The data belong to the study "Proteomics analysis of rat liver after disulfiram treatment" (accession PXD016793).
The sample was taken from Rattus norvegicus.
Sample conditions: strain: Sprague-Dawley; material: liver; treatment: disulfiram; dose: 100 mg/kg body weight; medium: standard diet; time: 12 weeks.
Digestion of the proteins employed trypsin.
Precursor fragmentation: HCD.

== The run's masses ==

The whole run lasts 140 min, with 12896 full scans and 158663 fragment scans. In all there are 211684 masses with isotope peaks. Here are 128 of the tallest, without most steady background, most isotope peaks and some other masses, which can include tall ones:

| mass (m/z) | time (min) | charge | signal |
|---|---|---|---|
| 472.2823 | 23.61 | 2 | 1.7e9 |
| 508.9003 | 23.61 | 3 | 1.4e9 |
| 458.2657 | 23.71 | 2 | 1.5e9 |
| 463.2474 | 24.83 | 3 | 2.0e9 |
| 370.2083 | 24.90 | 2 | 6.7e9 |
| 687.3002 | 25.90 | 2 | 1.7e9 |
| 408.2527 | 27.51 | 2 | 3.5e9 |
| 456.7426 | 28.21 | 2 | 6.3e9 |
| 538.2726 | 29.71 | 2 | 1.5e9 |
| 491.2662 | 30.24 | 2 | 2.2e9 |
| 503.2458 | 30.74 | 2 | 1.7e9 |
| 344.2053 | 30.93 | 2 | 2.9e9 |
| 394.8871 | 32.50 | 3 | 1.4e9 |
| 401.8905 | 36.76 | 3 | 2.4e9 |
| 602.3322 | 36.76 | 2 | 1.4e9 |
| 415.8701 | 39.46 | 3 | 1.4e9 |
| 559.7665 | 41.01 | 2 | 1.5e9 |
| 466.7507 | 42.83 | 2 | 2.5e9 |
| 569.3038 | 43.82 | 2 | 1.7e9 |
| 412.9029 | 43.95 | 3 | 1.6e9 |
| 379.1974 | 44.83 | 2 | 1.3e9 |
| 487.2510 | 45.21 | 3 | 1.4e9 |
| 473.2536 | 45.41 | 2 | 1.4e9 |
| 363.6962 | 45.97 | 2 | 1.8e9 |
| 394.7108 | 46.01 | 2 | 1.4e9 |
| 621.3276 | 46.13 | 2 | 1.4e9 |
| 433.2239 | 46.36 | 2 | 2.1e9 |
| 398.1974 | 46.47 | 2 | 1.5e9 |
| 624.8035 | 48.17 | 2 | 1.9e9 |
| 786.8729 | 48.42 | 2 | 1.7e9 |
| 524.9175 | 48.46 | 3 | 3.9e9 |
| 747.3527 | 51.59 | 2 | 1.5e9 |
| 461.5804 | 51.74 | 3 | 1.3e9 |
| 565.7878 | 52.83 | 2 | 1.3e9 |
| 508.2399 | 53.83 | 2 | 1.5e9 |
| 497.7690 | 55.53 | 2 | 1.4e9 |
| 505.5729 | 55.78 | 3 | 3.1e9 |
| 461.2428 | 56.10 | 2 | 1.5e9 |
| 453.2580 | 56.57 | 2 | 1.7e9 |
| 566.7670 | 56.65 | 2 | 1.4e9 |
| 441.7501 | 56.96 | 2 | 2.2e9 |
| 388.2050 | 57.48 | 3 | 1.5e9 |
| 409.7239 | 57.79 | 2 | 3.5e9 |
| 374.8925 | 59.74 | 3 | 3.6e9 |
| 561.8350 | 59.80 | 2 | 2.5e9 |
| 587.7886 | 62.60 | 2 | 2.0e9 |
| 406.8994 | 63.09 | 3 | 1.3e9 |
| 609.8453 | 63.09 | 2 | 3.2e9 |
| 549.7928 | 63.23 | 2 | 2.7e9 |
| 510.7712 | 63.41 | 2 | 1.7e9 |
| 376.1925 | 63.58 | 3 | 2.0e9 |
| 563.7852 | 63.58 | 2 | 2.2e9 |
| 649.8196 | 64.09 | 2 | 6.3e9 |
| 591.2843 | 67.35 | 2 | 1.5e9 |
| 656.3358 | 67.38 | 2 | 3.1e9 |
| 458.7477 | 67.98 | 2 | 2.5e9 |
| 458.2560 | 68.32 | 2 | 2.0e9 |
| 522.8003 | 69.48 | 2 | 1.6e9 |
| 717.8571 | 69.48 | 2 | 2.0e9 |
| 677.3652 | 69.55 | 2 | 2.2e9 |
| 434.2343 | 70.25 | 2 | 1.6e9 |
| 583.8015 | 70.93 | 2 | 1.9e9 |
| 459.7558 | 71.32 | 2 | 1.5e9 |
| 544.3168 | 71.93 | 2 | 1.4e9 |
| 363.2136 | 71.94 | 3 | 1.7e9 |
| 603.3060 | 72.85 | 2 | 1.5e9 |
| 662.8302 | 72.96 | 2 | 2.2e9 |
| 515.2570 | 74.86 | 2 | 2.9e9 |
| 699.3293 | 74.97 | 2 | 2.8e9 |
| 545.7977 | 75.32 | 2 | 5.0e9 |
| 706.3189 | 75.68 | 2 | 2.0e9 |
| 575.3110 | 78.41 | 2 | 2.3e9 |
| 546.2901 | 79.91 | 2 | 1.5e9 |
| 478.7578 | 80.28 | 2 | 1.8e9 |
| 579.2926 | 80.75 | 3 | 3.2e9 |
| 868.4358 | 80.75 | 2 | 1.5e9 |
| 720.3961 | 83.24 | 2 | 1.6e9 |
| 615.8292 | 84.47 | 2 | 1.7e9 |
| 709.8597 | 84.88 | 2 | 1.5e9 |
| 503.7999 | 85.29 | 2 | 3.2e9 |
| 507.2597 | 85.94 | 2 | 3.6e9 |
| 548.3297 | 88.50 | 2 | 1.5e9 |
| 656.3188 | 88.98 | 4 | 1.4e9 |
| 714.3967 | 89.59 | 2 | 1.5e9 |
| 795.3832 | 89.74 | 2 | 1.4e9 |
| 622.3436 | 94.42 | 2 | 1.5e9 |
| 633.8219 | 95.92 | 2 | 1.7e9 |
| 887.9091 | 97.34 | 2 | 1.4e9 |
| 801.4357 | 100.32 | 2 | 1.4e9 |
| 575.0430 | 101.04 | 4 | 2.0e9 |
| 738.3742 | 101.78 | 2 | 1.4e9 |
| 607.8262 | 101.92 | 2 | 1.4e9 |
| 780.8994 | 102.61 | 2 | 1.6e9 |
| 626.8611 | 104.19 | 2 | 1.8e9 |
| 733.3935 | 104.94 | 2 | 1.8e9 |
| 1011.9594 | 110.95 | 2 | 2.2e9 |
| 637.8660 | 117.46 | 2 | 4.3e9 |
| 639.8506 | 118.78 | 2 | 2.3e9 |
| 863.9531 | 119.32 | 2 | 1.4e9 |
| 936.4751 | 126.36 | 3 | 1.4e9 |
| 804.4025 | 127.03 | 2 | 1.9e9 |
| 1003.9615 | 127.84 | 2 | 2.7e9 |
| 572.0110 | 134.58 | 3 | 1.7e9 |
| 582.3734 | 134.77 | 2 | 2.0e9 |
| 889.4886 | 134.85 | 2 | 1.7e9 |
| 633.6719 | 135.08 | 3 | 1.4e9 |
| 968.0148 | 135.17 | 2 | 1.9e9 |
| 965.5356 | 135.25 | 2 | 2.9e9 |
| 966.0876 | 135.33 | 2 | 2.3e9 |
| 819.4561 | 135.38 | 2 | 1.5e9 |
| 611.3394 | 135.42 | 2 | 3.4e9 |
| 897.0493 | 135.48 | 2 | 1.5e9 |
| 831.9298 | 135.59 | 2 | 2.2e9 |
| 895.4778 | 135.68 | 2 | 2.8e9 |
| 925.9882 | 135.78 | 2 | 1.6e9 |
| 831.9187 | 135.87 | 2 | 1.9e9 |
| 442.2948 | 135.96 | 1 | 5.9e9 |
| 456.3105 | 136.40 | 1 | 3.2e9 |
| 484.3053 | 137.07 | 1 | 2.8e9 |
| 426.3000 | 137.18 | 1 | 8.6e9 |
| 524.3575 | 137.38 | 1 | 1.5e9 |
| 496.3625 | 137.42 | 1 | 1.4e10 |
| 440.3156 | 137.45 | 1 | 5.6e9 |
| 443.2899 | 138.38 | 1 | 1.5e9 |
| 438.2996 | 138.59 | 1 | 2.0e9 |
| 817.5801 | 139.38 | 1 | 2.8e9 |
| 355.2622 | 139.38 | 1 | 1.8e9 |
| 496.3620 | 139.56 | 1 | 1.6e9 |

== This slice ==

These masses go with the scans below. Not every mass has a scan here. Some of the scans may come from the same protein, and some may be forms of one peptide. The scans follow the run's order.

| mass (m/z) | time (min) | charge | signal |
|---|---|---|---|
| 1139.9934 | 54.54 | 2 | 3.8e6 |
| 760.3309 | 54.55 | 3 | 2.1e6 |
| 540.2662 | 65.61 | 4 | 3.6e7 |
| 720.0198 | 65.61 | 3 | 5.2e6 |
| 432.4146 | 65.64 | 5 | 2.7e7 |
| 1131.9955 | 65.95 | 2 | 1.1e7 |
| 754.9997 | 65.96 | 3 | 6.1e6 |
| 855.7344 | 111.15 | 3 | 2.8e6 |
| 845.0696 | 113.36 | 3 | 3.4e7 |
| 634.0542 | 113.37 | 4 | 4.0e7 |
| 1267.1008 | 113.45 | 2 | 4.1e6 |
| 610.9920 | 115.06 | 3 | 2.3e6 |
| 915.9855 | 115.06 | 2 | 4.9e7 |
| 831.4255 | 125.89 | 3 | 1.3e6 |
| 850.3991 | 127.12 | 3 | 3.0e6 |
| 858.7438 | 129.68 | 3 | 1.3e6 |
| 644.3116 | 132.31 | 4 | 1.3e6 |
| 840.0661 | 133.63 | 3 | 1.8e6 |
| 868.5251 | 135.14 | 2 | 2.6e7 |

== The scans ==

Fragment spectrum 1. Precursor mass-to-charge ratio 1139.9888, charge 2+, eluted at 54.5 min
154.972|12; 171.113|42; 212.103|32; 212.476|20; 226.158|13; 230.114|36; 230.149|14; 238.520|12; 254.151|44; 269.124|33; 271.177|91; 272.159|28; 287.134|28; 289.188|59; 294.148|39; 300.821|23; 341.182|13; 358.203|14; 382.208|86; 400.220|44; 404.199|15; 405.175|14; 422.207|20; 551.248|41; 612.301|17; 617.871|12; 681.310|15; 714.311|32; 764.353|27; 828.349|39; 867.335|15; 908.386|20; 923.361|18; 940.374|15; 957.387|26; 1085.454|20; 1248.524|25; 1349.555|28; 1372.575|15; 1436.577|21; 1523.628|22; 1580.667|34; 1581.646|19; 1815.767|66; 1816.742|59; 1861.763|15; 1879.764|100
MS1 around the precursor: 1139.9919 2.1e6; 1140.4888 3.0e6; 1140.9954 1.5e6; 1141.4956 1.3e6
Annotation:
ion	m/z
y2+	294.148
y3+	422.207
y4+	551.248
y5+	714.311
y6+	828.349
y7+	957.387
y8+	1085.454
y9+	1248.524
y10+	1349.555
y11+	1436.577
y12+	1523.628
y13+	1580.667
y16+	1879.764
y16++	940.374
b2+	171.113
b3+	272.159
b4+	400.220
b6+	612.301
y2-CH4SO+	230.149
y3-NH3+	405.175
y6-CH4SO+	764.353
y16-CH4SO+	1815.767
y16-H2O+	1861.763
y16-CH4SO++	908.386
b3-H2O+	254.151
b4-H2O+	382.208
b7-H2O+	681.310
int. TQ-H2O	212.103
int. TQ	230.114
int. GTQ-H2O	269.124
int. GTQ	287.134
Peptide call: LGTQPDSGSSTYQENYEQM(ox)K, 0.99
From: Methylcrotonoyl-CoA carboxylase beta chain, mitochondrial (Mccc2, Q5XIT9)

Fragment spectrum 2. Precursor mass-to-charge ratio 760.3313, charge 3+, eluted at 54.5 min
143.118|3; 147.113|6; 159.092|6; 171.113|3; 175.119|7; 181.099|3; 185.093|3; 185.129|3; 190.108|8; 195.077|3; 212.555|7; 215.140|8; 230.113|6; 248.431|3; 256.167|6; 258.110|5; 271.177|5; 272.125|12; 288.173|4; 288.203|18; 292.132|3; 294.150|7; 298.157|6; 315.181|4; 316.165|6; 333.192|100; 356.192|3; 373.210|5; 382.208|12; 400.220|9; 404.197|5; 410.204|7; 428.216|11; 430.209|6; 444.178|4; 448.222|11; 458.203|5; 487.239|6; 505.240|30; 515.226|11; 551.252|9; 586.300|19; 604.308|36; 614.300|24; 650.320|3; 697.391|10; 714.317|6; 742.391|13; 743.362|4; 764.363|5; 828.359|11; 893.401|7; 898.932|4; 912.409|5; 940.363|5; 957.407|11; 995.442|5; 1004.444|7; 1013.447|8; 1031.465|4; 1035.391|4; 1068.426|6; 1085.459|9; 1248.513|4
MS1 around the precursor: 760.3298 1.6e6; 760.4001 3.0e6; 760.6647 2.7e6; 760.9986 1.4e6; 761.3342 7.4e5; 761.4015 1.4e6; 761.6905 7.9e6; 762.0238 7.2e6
Same neutral mass as scan 1, in a different charge state and at about the same time. The peaks in common include that scan's b4+, y2+, y4+, y5+, y6+, y7+, y8+ and y9+.
Annotation:
ion	m/z
y1+	147.113
y2+	294.150
y4+	551.252
y5+	714.317
y6+	828.359
y7+	957.407
y8+	1085.459
y9+	1248.513
b2+	171.113
b4+	400.220
b11+	1031.465
y3-H2O+	404.197
y5-CH4SO+	650.320
y6-CH4SO+	764.363
y7-CH4SO+	893.401
y7-NH3+	940.363
y8-NH3+	1068.426
b4-H2O+	382.208
b10-H2O+	912.409
b11-H2O+	1013.447
a2+	143.118
Peptide call: LGTQPDSGSSTYQENYEQM(ox)K, 0.99
From: Methylcrotonoyl-CoA carboxylase beta chain, mitochondrial (Mccc2, Q5XIT9)

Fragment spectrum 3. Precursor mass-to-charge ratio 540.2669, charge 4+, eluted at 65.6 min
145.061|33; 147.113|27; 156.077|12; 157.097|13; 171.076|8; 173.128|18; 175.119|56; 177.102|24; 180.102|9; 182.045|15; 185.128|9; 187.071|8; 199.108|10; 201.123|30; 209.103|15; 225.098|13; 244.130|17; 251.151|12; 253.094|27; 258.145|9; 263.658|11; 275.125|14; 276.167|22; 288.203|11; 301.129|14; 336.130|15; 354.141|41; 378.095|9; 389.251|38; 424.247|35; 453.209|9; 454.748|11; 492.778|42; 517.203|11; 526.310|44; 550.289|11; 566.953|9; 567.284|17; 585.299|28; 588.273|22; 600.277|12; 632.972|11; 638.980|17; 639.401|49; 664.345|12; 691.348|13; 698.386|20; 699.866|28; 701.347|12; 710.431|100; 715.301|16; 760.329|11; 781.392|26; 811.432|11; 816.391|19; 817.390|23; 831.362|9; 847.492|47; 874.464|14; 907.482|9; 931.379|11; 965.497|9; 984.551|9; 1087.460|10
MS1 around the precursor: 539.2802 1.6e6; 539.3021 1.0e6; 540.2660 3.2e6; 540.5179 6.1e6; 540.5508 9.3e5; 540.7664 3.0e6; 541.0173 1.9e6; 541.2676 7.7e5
Annotation:
ion	m/z
y1+	175.119
y2+	276.167
y3+	389.251
y4+	526.310
y4++	263.658
y6+	710.431
y7+	847.492
y7++	424.247
y8+	984.551
y8++	492.778
y9++	550.289
y11++	664.345
y12++	699.866
y13++	781.392
y14+++	566.953
y16+++	638.980
b2+	145.061
b3+	244.130
b7+	760.329
b8+	831.362
y12-NH3++	691.348
int. GV	157.097
int. VT-CO	173.128
int. AL	185.128
int. VT	201.123
int. HA	209.103
int. DH-CO	225.098
int. LH	251.151
int. DH	253.094
int. GVT	258.145
int. HH	275.125
int. HY	301.129
int. TDH-H2O	336.130
int. TDH	354.141
int. VTDH	453.209
int. TDHY	517.203
y14+++ 13C	567.284
Peptide call: SGVTDHYALDDHHALHLTR, 0.99
From: Methylcrotonoyl-CoA carboxylase beta chain, mitochondrial (Mccc2, Q5XIT9)

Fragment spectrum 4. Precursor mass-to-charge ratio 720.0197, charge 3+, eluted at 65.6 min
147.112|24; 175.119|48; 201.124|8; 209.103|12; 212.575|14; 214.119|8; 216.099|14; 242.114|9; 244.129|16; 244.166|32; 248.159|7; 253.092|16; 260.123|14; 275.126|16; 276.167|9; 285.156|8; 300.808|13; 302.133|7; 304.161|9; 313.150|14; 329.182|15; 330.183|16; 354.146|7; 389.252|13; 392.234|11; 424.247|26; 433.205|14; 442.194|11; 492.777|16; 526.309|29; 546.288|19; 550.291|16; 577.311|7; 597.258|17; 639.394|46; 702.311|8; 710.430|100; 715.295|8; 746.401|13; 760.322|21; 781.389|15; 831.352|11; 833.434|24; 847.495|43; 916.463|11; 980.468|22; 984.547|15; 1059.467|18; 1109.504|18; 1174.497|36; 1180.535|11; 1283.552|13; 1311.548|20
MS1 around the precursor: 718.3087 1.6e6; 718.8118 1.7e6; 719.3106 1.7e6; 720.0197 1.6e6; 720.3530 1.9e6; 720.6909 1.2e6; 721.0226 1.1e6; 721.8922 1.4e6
The same neutral mass as scan 3, at another charge and at about the same time. Recurring here: scan 3's y4+, y6+, y7+, y7++, y8+, y8++, y9++ and y13++.
Annotation:
ion	m/z
y1+	175.119
y2+	276.167
y3+	389.252
y4+	526.309
y5+	639.394
y6+	710.430
y7+	847.495
y7++	424.247
y8+	984.547
y8++	492.777
y9++	550.291
y13++	781.389
b3+	244.129
b6+	597.258
b7+	760.322
b8+	831.352
b10+	1059.467
b11+	1174.497
b12+	1311.548
b5-H2O+	442.194
int. VT	201.124
int. HA	209.103
int. DH	253.092
int. HH	275.126
Peptide call: SGVTDHYALDDHHALHLTR, 0.99
From: Methylcrotonoyl-CoA carboxylase beta chain, mitochondrial (Mccc2, Q5XIT9)

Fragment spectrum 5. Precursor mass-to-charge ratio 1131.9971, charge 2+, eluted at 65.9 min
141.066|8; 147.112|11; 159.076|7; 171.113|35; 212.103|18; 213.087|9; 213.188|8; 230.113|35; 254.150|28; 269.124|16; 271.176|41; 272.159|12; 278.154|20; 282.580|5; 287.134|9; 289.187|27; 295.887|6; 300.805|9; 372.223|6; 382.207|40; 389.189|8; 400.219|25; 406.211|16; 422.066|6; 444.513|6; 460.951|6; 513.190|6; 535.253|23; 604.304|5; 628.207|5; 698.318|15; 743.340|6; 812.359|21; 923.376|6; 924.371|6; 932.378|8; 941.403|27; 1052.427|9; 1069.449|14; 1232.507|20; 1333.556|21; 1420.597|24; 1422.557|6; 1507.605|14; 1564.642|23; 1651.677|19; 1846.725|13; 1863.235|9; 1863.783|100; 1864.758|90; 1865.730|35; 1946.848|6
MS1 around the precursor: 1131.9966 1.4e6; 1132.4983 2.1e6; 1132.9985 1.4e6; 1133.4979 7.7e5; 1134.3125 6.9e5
Relative to scan 1, the neutral mass is about 15.98 Da lighter. The peaks in common include that scan's b2+, b3+ and b4+. Moved by the same mass: scan 1's y4+ to 535.253, y5+ to 698.318, y6+ to 812.359, y7+ to 941.403, y8+ to 1069.449.
Annotation:
ion	m/z
y1+	147.112
y2+	278.154
y3+	406.211
y4+	535.253
y5+	698.318
y6+	812.359
y7+	941.403
y8+	1069.449
y9+	1232.507
y10+	1333.556
y11+	1420.597
y13+	1564.642
y14+	1651.677
y16+	1863.783
y16++	932.378
b2+	171.113
b3+	272.159
b4+	400.219
y3-NH3+	389.189
y7-H2O+	923.376
y7-NH3+	924.371
y8-NH3+	1052.427
y16-NH3+	1846.725
b3-H2O+	254.150
b4-H2O+	382.207
a4+	372.223
int. GT-H2O	141.066
int. GT	159.076
int. TQ-H2O	212.103
int. PD	213.087
int. TQ	230.113
int. GTQ-H2O	269.124
int. GTQ	287.134
Peptide call: LGTQPDSGSSTYQENYEQMK, 0.99
From: Methylcrotonoyl-CoA carboxylase beta chain, mitochondrial (Mccc2, Q5XIT9)

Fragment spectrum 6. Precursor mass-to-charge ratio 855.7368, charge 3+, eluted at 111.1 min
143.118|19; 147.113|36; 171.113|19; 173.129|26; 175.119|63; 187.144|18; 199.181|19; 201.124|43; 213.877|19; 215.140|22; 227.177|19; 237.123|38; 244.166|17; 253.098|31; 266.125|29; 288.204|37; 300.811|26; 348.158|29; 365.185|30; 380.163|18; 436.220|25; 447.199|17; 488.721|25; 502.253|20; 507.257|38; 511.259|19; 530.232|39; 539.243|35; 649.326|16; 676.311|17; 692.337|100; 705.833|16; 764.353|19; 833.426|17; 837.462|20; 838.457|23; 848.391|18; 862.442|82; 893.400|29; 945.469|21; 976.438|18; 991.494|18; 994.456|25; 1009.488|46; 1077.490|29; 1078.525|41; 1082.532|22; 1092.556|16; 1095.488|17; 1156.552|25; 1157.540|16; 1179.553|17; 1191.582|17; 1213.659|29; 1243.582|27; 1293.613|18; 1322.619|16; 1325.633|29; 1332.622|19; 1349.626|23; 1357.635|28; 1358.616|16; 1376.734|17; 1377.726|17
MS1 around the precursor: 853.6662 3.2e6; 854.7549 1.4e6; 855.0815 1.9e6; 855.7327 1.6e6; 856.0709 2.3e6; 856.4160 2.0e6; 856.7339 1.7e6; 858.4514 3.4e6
Annotation:
ion	m/z
y1+	147.113
y2+	365.185
y3+	436.220
y4+	507.257
y6+	692.337
y8+	862.442
y9+	1009.488
y10+	1156.552
y11+	1243.582
y12+	1357.635
b2+	266.125
b4+	502.253
b5+	649.326
b6+	764.353
b7+	893.400
b7++	447.199
b8+	994.456
b9+	1095.488
b11+	1322.619
y2-NH3+	348.158
y10-CH4SO+	1092.556
b8-H2O+	976.438
b8-H2O++	488.721
b9-H2O+	1077.490
b9-H2O++	539.243
int. GL-CO	143.118
int. GL	171.113
int. TL-CO	187.144
int. TL	215.140
Peptide call: HQHVFDETTLNSFM(ox)GLGQAAW(diox)K, 0.90
From: Fumarylacetoacetase (Fah, P25093)

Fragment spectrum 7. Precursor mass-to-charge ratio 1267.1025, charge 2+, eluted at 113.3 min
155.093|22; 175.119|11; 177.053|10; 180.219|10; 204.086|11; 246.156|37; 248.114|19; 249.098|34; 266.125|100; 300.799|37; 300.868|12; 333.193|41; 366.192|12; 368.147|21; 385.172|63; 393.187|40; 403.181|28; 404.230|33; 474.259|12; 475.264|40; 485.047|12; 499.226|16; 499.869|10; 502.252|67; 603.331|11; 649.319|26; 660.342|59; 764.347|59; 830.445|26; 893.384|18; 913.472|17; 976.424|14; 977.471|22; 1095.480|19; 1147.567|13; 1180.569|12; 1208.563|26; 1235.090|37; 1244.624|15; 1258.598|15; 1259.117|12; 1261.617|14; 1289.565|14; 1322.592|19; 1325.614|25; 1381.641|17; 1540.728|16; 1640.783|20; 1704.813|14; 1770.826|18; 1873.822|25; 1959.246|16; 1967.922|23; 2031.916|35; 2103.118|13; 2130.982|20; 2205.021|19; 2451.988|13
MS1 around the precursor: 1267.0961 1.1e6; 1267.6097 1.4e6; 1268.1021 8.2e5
Against scan 6, this peptide measures about 32.00 Da lighter. The peaks in common include that scan's b2+, b4+, b5+, b6+, b7+, b9+ and b11+. Shifted by that mass: that scan's y2+ to 333.193, y3+ to 404.230, y4+ to 475.264, y6+ to 660.342, y8+ to 830.445.
Annotation:
ion	m/z
y2+	333.193
y3+	404.230
y4+	475.264
y5+	603.331
y6+	660.342
y8+	830.445
y9+	977.471
y12+	1325.614
y15+	1640.783
y18+	2031.916
y19+	2130.982
b2+	266.125
b3+	403.181
b4+	502.252
b5+	649.319
b6+	764.347
b7+	893.384
b9+	1095.480
b10+	1208.563
b11+	1322.592
b16+	1873.822
y12-CH4SO+	1261.617
b2-H2O+	248.114
b2-NH3+	249.098
b3-H2O+	385.172
b8-H2O+	976.424
a10+	1180.569
prec-CH4SO++	1235.090
prec-NH3++	1258.598
int. HVFD	499.226
Peptide call: HQHVFDETTLNSFM(ox)GLGQAAWK, 0.99
From: Fumarylacetoacetase (Fah, P25093)

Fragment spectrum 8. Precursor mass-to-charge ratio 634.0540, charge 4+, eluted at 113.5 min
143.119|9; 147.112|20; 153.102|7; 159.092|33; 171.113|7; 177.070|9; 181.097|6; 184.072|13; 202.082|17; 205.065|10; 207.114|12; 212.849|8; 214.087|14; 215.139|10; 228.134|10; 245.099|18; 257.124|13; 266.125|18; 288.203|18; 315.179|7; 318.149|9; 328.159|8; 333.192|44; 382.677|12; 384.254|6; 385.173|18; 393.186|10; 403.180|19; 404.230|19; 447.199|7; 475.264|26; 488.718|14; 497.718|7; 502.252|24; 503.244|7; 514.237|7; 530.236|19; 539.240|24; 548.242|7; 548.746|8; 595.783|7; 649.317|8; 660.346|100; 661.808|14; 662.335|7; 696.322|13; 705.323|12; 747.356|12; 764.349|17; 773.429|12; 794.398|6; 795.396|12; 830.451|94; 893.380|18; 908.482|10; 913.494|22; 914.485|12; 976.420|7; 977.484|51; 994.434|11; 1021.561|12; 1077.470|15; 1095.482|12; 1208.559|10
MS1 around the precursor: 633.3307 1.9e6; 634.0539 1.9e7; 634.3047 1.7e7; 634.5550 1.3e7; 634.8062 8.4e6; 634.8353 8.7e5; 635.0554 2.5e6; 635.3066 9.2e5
The same neutral mass as scan 7, at another charge and at about the same time. The peaks in common include scan 7's b9+, b10+, y2+, y3+, y4+, y6+, y8+ and y9+.
Annotation:
ion	m/z
y1+	147.112
y2+	333.192
y3+	404.230
y4+	475.264
y6+	660.346
y7+	773.429
y8+	830.451
y9+	977.484
b2+	266.125
b3+	403.180
b4+	502.252
b5+	649.317
b6+	764.349
b6++	382.677
b7+	893.380
b7++	447.199
b8+	994.434
b8++	497.718
b9+	1095.482
b9++	548.242
b10+	1208.559
b11++	661.808
b12++	705.323
y2-H2O+	315.179
b3-H2O+	385.173
b8-H2O+	976.420
b8-H2O++	488.718
b9-H2O+	1077.470
b9-H2O++	539.240
b10-H2O++	595.783
b12-H2O++	696.322
int. GL-CO	143.119
int. GL	171.113
int. M(ox)G-CO	177.070
int. NS-H2O	184.072
int. NS	202.082
int. M(ox)G	205.065
int. TL	215.139
int. LN	228.134
int. GQA	257.124
int. M(ox)GL	318.149
int. GQAA	328.159
W immonium	159.092
b9++ 13C	548.746
Peptide call: HQHVFDETTLNSFM(ox)GLGQAAWK, 0.99
From: Fumarylacetoacetase (Fah, P25093)

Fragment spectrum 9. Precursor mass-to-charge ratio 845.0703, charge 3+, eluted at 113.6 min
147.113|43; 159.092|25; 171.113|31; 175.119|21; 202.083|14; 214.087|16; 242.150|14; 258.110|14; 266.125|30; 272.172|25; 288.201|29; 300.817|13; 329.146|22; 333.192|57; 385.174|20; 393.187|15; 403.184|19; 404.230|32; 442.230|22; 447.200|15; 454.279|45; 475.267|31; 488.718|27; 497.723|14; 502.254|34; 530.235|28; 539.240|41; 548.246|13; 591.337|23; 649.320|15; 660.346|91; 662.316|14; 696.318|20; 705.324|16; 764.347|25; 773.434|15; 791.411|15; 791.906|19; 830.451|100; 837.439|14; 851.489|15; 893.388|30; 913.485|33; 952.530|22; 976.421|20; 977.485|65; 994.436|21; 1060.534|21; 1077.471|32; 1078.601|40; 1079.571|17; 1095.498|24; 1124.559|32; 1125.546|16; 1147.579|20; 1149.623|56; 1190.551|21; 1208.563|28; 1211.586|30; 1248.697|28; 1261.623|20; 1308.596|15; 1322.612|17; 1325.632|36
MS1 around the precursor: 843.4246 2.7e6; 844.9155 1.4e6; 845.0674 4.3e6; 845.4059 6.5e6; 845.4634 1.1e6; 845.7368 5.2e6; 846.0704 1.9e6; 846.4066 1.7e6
The same neutral mass as scan 7, in a different charge state and at about the same time. Shared peaks include scan 7's b11+, y2+, y3+, y4+, y6+, y8+, y9+ and y12+.
Annotation:
ion	m/z
y1+	147.113
y2+	333.192
y3+	404.230
y4+	475.267
y6+	660.346
y7+	773.434
y8+	830.451
y9+	977.485
y10+	1124.559
y11+	1211.586
y12+	1325.632
b2+	266.125
b3+	403.184
b4+	502.254
b5+	649.320
b6+	764.347
b7+	893.388
b7++	447.200
b8+	994.436
b8++	497.723
b9++	548.246
b10+	1208.563
b11+	1322.612
b12++	705.324
y9-CH4SO+	913.485
y12-NH3+	1308.596
y20-H2O++	1125.546
b3-H2O+	385.174
b8-H2O+	976.421
b8-H2O++	488.718
b9-H2O+	1077.471
b9-H2O++	539.240
b10-H2O+	1190.551
b12-H2O++	696.318
int. GL	171.113
int. NS	202.083
W immonium	159.092
Peptide call: HQHVFDETTLNSFM(ox)GLGQAAWK, 0.99
From: Fumarylacetoacetase (Fah, P25093)

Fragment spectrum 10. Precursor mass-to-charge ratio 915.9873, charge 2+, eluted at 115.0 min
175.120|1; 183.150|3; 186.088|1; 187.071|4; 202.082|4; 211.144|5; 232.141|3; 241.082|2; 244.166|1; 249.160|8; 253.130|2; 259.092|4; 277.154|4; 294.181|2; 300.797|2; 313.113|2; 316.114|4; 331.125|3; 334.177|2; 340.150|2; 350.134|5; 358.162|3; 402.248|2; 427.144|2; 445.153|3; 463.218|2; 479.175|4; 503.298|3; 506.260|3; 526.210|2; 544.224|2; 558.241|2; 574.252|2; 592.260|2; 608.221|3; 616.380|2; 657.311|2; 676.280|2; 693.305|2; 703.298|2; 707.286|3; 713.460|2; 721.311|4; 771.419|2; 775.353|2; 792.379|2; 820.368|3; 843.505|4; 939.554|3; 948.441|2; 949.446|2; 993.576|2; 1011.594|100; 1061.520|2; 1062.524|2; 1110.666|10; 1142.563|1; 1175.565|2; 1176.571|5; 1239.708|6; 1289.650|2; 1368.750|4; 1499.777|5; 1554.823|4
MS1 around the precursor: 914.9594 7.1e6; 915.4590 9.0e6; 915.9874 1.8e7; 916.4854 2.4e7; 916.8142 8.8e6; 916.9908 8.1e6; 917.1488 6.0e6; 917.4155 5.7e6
Annotation:
ion	m/z
y1+	175.120
y2+	232.141
y4+	402.248
y5+	503.298
y6+	616.380
y9+	843.505
y11+	1011.594
y12+	1110.666
y13+	1239.708
y14+	1368.750
y16+	1554.823
b2+	277.154
b3+	334.177
b4+	463.218
b5+	592.260
b6+	721.311
b7+	820.368
y11-H2O+	993.576
b5-H2O+	574.252
b6-H2O+	703.298
a2+	249.160
a6+	693.305
a7+	792.379
int. AGG	186.088
int. GE	187.071
int. EE-H2O	241.082
int. EE	259.092
int. GEE	316.114
int. EEV-H2O	340.150
int. YGE	350.134
int. EEV	358.162
int. YGEE	479.175
Peptide call: LYGEEEVPAGGIITGIGR, 0.99
From: Methylcrotonoyl-CoA carboxylase beta chain, mitochondrial (Mccc2, Q5XIT9)
Likely also present: NSEPLINLDVNNPDFK (2+, m/z 914.96): b2+ 202.082, y2+ 294.181, b3+ 331.125, y4+ 506.260, y8+ 948.441, y10+ 1175.565

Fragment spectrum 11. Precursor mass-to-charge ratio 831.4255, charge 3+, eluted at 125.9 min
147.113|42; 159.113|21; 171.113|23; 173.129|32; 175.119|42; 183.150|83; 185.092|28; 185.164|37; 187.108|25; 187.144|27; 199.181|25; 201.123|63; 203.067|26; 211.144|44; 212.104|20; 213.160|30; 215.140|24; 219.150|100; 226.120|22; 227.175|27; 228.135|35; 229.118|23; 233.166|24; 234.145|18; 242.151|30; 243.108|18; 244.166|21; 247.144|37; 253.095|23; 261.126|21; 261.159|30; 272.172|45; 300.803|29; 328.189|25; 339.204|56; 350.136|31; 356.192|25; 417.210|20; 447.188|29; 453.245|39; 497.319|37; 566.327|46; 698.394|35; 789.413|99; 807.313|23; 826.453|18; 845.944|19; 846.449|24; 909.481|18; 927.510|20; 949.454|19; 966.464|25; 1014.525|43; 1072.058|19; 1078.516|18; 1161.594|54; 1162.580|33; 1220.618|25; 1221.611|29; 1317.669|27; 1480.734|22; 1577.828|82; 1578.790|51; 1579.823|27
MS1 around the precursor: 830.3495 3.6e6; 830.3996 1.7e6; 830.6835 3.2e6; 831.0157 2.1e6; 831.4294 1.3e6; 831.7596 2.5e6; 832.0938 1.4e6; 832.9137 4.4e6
Annotation:
ion	m/z
y1+	175.119
y2+	272.172
y4+	497.319
y6+	698.394
y7+	826.453
y8+	927.510
y9+	1014.525
y10+	1161.594
y12+	1317.669
y13+	1480.734
y14+	1577.828
y14++	789.413
y15++	845.944
y19++	1072.058
b2+	203.067
b3+	350.136
b4+	447.188
y8-H2O+	909.481
int. PIQ	339.204
int. IQN	356.192
int. PYGV	417.210
int. PIQN	453.245
int. PIQNL	566.327
y15++ 13C	846.449
Peptide call: SDFPIQNLPYGVFSTQSNPKPR, 0.99
From: Fumarylacetoacetase (Fah, P25093)

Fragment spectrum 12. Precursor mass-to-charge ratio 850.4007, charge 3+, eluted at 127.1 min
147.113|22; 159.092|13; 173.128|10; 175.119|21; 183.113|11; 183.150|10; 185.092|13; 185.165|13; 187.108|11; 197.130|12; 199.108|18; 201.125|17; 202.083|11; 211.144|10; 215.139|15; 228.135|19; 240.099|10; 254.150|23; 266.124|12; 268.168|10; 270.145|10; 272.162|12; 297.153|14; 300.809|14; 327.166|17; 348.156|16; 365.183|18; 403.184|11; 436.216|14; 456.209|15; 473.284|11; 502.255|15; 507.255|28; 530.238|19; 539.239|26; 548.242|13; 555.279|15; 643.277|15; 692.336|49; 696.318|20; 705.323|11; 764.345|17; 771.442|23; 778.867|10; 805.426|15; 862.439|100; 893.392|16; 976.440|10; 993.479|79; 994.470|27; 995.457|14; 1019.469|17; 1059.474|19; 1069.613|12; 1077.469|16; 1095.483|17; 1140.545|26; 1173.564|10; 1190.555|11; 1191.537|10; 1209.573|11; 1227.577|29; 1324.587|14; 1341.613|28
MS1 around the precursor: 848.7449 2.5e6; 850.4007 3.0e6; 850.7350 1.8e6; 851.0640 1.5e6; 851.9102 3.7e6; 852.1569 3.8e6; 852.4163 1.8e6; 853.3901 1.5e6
Against scan 6, this peptide measures about 16.01 Da lighter. Shared peaks include that scan's b7+, b9+, y1+, y2+, y3+, y4+, y6+ and y8+. Shifted by that mass: that scan's y9+ to 993.479, y10+ to 1140.545, y11+ to 1227.577, y12+ to 1341.613.
Annotation:
ion	m/z
y1+	147.113
y2+	365.183
y3+	436.216
y4+	507.255
y6+	692.336
y7+	805.426
y8+	862.439
y9+	993.479
y10+	1140.545
y11+	1227.577
y12+	1341.613
b2+	266.124
b3+	403.184
b4+	502.255
b6+	764.345
b7+	893.392
b9+	1095.483
b9++	548.242
b12++	705.323
b13++	778.867
y2-NH3+	348.156
y11-H2O+	1209.573
y12-NH3+	1324.587
b8-H2O+	976.440
b9-H2O+	1077.469
b9-H2O++	539.239
b10-H2O+	1190.555
b10-NH3+	1191.537
b12-H2O++	696.318
int. TL-H2O	197.130
int. NS	202.083
int. TL	215.139
int. LN	228.135
W immonium	159.092
Peptide call: HQHVFDETTLNSFMGLGQAAW(diox)K, 0.90
From: Fumarylacetoacetase (Fah, P25093)

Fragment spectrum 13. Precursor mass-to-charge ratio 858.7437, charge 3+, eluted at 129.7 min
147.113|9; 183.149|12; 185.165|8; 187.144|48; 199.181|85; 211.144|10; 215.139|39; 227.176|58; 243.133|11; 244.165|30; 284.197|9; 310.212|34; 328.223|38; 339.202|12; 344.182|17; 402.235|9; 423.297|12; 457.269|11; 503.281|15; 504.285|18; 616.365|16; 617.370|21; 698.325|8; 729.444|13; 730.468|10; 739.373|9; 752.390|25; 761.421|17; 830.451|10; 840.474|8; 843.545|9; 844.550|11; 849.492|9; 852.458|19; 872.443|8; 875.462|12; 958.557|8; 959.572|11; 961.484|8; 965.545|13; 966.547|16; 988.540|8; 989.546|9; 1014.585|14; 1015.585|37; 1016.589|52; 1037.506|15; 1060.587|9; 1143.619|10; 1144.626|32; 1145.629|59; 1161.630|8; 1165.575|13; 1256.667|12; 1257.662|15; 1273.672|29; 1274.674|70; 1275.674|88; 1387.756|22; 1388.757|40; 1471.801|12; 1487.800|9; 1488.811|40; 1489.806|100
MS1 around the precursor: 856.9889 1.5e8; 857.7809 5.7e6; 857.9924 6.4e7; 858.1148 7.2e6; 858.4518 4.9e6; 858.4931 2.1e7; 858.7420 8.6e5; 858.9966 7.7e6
Annotation:
ion	m/z
y1+	147.113
y8+	830.451
y9+	961.484
Peptide call: H(cam)QHVFDETTLNSFMGLGQAAWK, 0.15; HQH(cam)VFDETTLNSFMGLGQAAWK, 0.10
Same sequence; the site is what is uncertain.
From: Fumarylacetoacetase (Fah, P25093), if the peptide is right

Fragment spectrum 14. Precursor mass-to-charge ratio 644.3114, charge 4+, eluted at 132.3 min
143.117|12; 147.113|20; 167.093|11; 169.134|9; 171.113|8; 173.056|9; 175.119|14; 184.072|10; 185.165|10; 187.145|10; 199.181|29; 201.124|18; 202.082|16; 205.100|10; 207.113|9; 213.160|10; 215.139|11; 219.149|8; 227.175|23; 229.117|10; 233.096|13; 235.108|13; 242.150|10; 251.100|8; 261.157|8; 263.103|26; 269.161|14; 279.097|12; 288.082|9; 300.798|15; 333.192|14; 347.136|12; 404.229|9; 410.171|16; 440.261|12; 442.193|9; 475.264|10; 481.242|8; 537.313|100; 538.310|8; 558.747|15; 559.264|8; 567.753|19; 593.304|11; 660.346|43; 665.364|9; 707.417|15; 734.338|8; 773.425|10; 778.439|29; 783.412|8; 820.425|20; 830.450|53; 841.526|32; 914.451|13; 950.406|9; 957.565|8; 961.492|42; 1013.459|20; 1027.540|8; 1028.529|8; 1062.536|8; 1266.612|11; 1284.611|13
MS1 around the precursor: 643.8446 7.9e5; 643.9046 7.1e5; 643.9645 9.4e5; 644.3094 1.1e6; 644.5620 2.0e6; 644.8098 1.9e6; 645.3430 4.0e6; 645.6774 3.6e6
Annotation:
ion	m/z
y1+	147.113
y2+	333.192
y3+	404.229
y4+	475.264
y6+	660.346
y7+	773.425
y8+	830.450
y9+	961.492
y9++	481.242
b4+	559.264
b7+	950.406
b3-H2O+	442.193
b9-H2O++	567.753
a1+	167.093
Peptide call: H(cam)QHVFDETTLNSFMGLGQAAWK, 0.20; HQH(cam)VFDETTLNSFMGLGQAAWK, 0.15
Same sequence; the site is what is uncertain.
From: Fumarylacetoacetase (Fah, P25093), if the peptide is right

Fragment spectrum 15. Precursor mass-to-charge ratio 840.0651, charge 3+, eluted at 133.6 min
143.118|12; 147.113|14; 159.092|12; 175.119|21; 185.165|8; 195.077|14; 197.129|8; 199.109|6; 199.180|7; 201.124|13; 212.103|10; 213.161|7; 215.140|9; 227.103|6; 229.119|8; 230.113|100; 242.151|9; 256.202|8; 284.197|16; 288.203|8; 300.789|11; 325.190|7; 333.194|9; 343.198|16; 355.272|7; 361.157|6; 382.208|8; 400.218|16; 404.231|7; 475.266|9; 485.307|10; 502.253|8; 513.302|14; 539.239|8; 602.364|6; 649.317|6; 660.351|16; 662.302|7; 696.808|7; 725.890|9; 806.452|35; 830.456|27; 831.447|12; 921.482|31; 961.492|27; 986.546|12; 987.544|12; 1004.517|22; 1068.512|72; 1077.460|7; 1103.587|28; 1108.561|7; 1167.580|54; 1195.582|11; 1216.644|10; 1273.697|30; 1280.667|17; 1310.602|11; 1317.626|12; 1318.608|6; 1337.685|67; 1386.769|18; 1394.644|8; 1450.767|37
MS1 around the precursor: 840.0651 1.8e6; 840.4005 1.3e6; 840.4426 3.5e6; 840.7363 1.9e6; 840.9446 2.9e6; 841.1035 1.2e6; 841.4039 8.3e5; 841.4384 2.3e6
Relative to scan 8, this peptide measures about 15.01 Da lighter. The peaks in common include scan 8's b4+, b5+, y1+, y2+, y3+, y4+, y6+ and y8+.
Annotation:
ion	m/z
y1+	147.113
y2+	333.194
y3+	404.231
y4+	475.266
y6+	660.351
y8+	830.456
y9+	961.492
y10+	1108.561
y11+	1195.582
y12+	1310.602
b4+	502.253
b5+	649.317
b11++	662.302
b9-H2O+	1077.460
b9-H2O++	539.239
b12-H2O++	696.808
W immonium	159.092
Peptide call: HQHVFDETTLN(deam)SFMGLGQAAWK, 0.98
From: Fumarylacetoacetase (Fah, P25093)

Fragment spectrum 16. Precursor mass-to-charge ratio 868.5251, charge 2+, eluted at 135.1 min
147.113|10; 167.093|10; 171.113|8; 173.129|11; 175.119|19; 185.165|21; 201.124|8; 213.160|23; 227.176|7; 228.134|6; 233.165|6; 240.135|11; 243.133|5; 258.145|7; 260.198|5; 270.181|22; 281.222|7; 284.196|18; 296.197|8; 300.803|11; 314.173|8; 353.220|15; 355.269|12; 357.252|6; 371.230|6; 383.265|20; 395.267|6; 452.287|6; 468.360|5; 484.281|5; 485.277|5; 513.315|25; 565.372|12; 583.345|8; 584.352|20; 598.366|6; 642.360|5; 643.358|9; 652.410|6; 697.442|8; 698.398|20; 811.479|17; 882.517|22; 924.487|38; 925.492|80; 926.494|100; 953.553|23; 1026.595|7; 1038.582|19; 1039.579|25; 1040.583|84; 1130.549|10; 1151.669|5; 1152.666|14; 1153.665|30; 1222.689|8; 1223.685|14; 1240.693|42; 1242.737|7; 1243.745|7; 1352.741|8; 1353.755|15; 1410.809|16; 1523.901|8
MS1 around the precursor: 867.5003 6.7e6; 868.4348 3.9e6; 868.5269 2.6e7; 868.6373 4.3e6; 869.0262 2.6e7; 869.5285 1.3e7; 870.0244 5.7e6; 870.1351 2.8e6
Annotation:
ion	m/z
y1+	175.119
y4+	513.315
y5+	584.352
y6+	698.398
y7+	811.479
y8+	882.517
y9+	953.553
y10+	1040.583
y11+	1153.665
y12+	1240.693
y14+	1410.809
y15+	1523.901
b2+	213.160
b4+	383.265
y12-H2O+	1222.689
y12-NH3+	1223.685
b6-H2O+	565.372
a2+	185.165
a4+	355.269
int. LG	171.113
int. LS-CO	173.129
int. LS	201.124
int. LN	228.134
int. GLS-H2O	240.135
int. GLS	258.145
int. VLG	270.181
int. LGL	284.196
int. LGLS	371.230
Peptide call: LVLGLSISAALNAPIQR, 0.99
From: Methylcrotonoyl-CoA carboxylase beta chain, mitochondrial (Mccc2, Q5XIT9)

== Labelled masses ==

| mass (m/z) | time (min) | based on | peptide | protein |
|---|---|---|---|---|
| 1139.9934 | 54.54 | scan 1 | LGTQPDSGSSTYQENYEQM(ox)K | Mccc2 |
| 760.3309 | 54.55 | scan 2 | LGTQPDSGSSTYQENYEQM(ox)K | Mccc2 |
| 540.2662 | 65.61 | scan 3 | SGVTDHYALDDHHALHLTR | Mccc2 |
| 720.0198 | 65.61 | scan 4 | SGVTDHYALDDHHALHLTR | Mccc2 |
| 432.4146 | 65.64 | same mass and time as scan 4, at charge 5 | SGVTDHYALDDHHALHLTR | Mccc2 |
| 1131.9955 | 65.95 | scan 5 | LGTQPDSGSSTYQENYEQMK | Mccc2 |
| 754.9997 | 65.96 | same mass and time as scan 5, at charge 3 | LGTQPDSGSSTYQENYEQMK | Mccc2 |
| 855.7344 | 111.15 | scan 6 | HQHVFDETTLNSFM(ox)GLGQAAW(diox)K | Fah |
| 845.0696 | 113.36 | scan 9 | HQHVFDETTLNSFM(ox)GLGQAAWK | Fah |
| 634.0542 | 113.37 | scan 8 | HQHVFDETTLNSFM(ox)GLGQAAWK | Fah |
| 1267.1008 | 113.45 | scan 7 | HQHVFDETTLNSFM(ox)GLGQAAWK | Fah |
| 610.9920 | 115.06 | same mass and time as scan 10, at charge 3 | LYGEEEVPAGGIITGIGR | Mccc2 |
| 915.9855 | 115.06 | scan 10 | LYGEEEVPAGGIITGIGR | Mccc2 |
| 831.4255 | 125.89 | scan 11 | SDFPIQNLPYGVFSTQSNPKPR | Fah |
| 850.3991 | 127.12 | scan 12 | HQHVFDETTLNSFMGLGQAAW(diox)K | Fah |
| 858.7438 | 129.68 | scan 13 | H(cam)QHVFDETTLNSFMGLGQAAWK (only a guess) | Fah, if the peptide is right |
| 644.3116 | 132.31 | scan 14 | H(cam)QHVFDETTLNSFMGLGQAAWK (only a guess) | Fah, if the peptide is right |
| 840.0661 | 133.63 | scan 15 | HQHVFDETTLN(deam)SFMGLGQAAWK | Fah |
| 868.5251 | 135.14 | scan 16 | LVLGLSISAALNAPIQR | Mccc2 |

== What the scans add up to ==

- Scans 1, 2, 3, 4, 5, 10 and 16: 4 peptides of Methylcrotonoyl-CoA carboxylase beta chain, mitochondrial (Mccc2, Q5XIT9). These scans cover residues 31-50, 108-125, 270-288 and 539-555 of its 563 residues.
- Scans 6, 7, 8, 9, 11, 12 and 15: 2 peptides of Fumarylacetoacetase (Fah, P25093). These scans cover residues 10-31 and 58-79 of its 419 residues. Scans 13 and 14 may belong here too.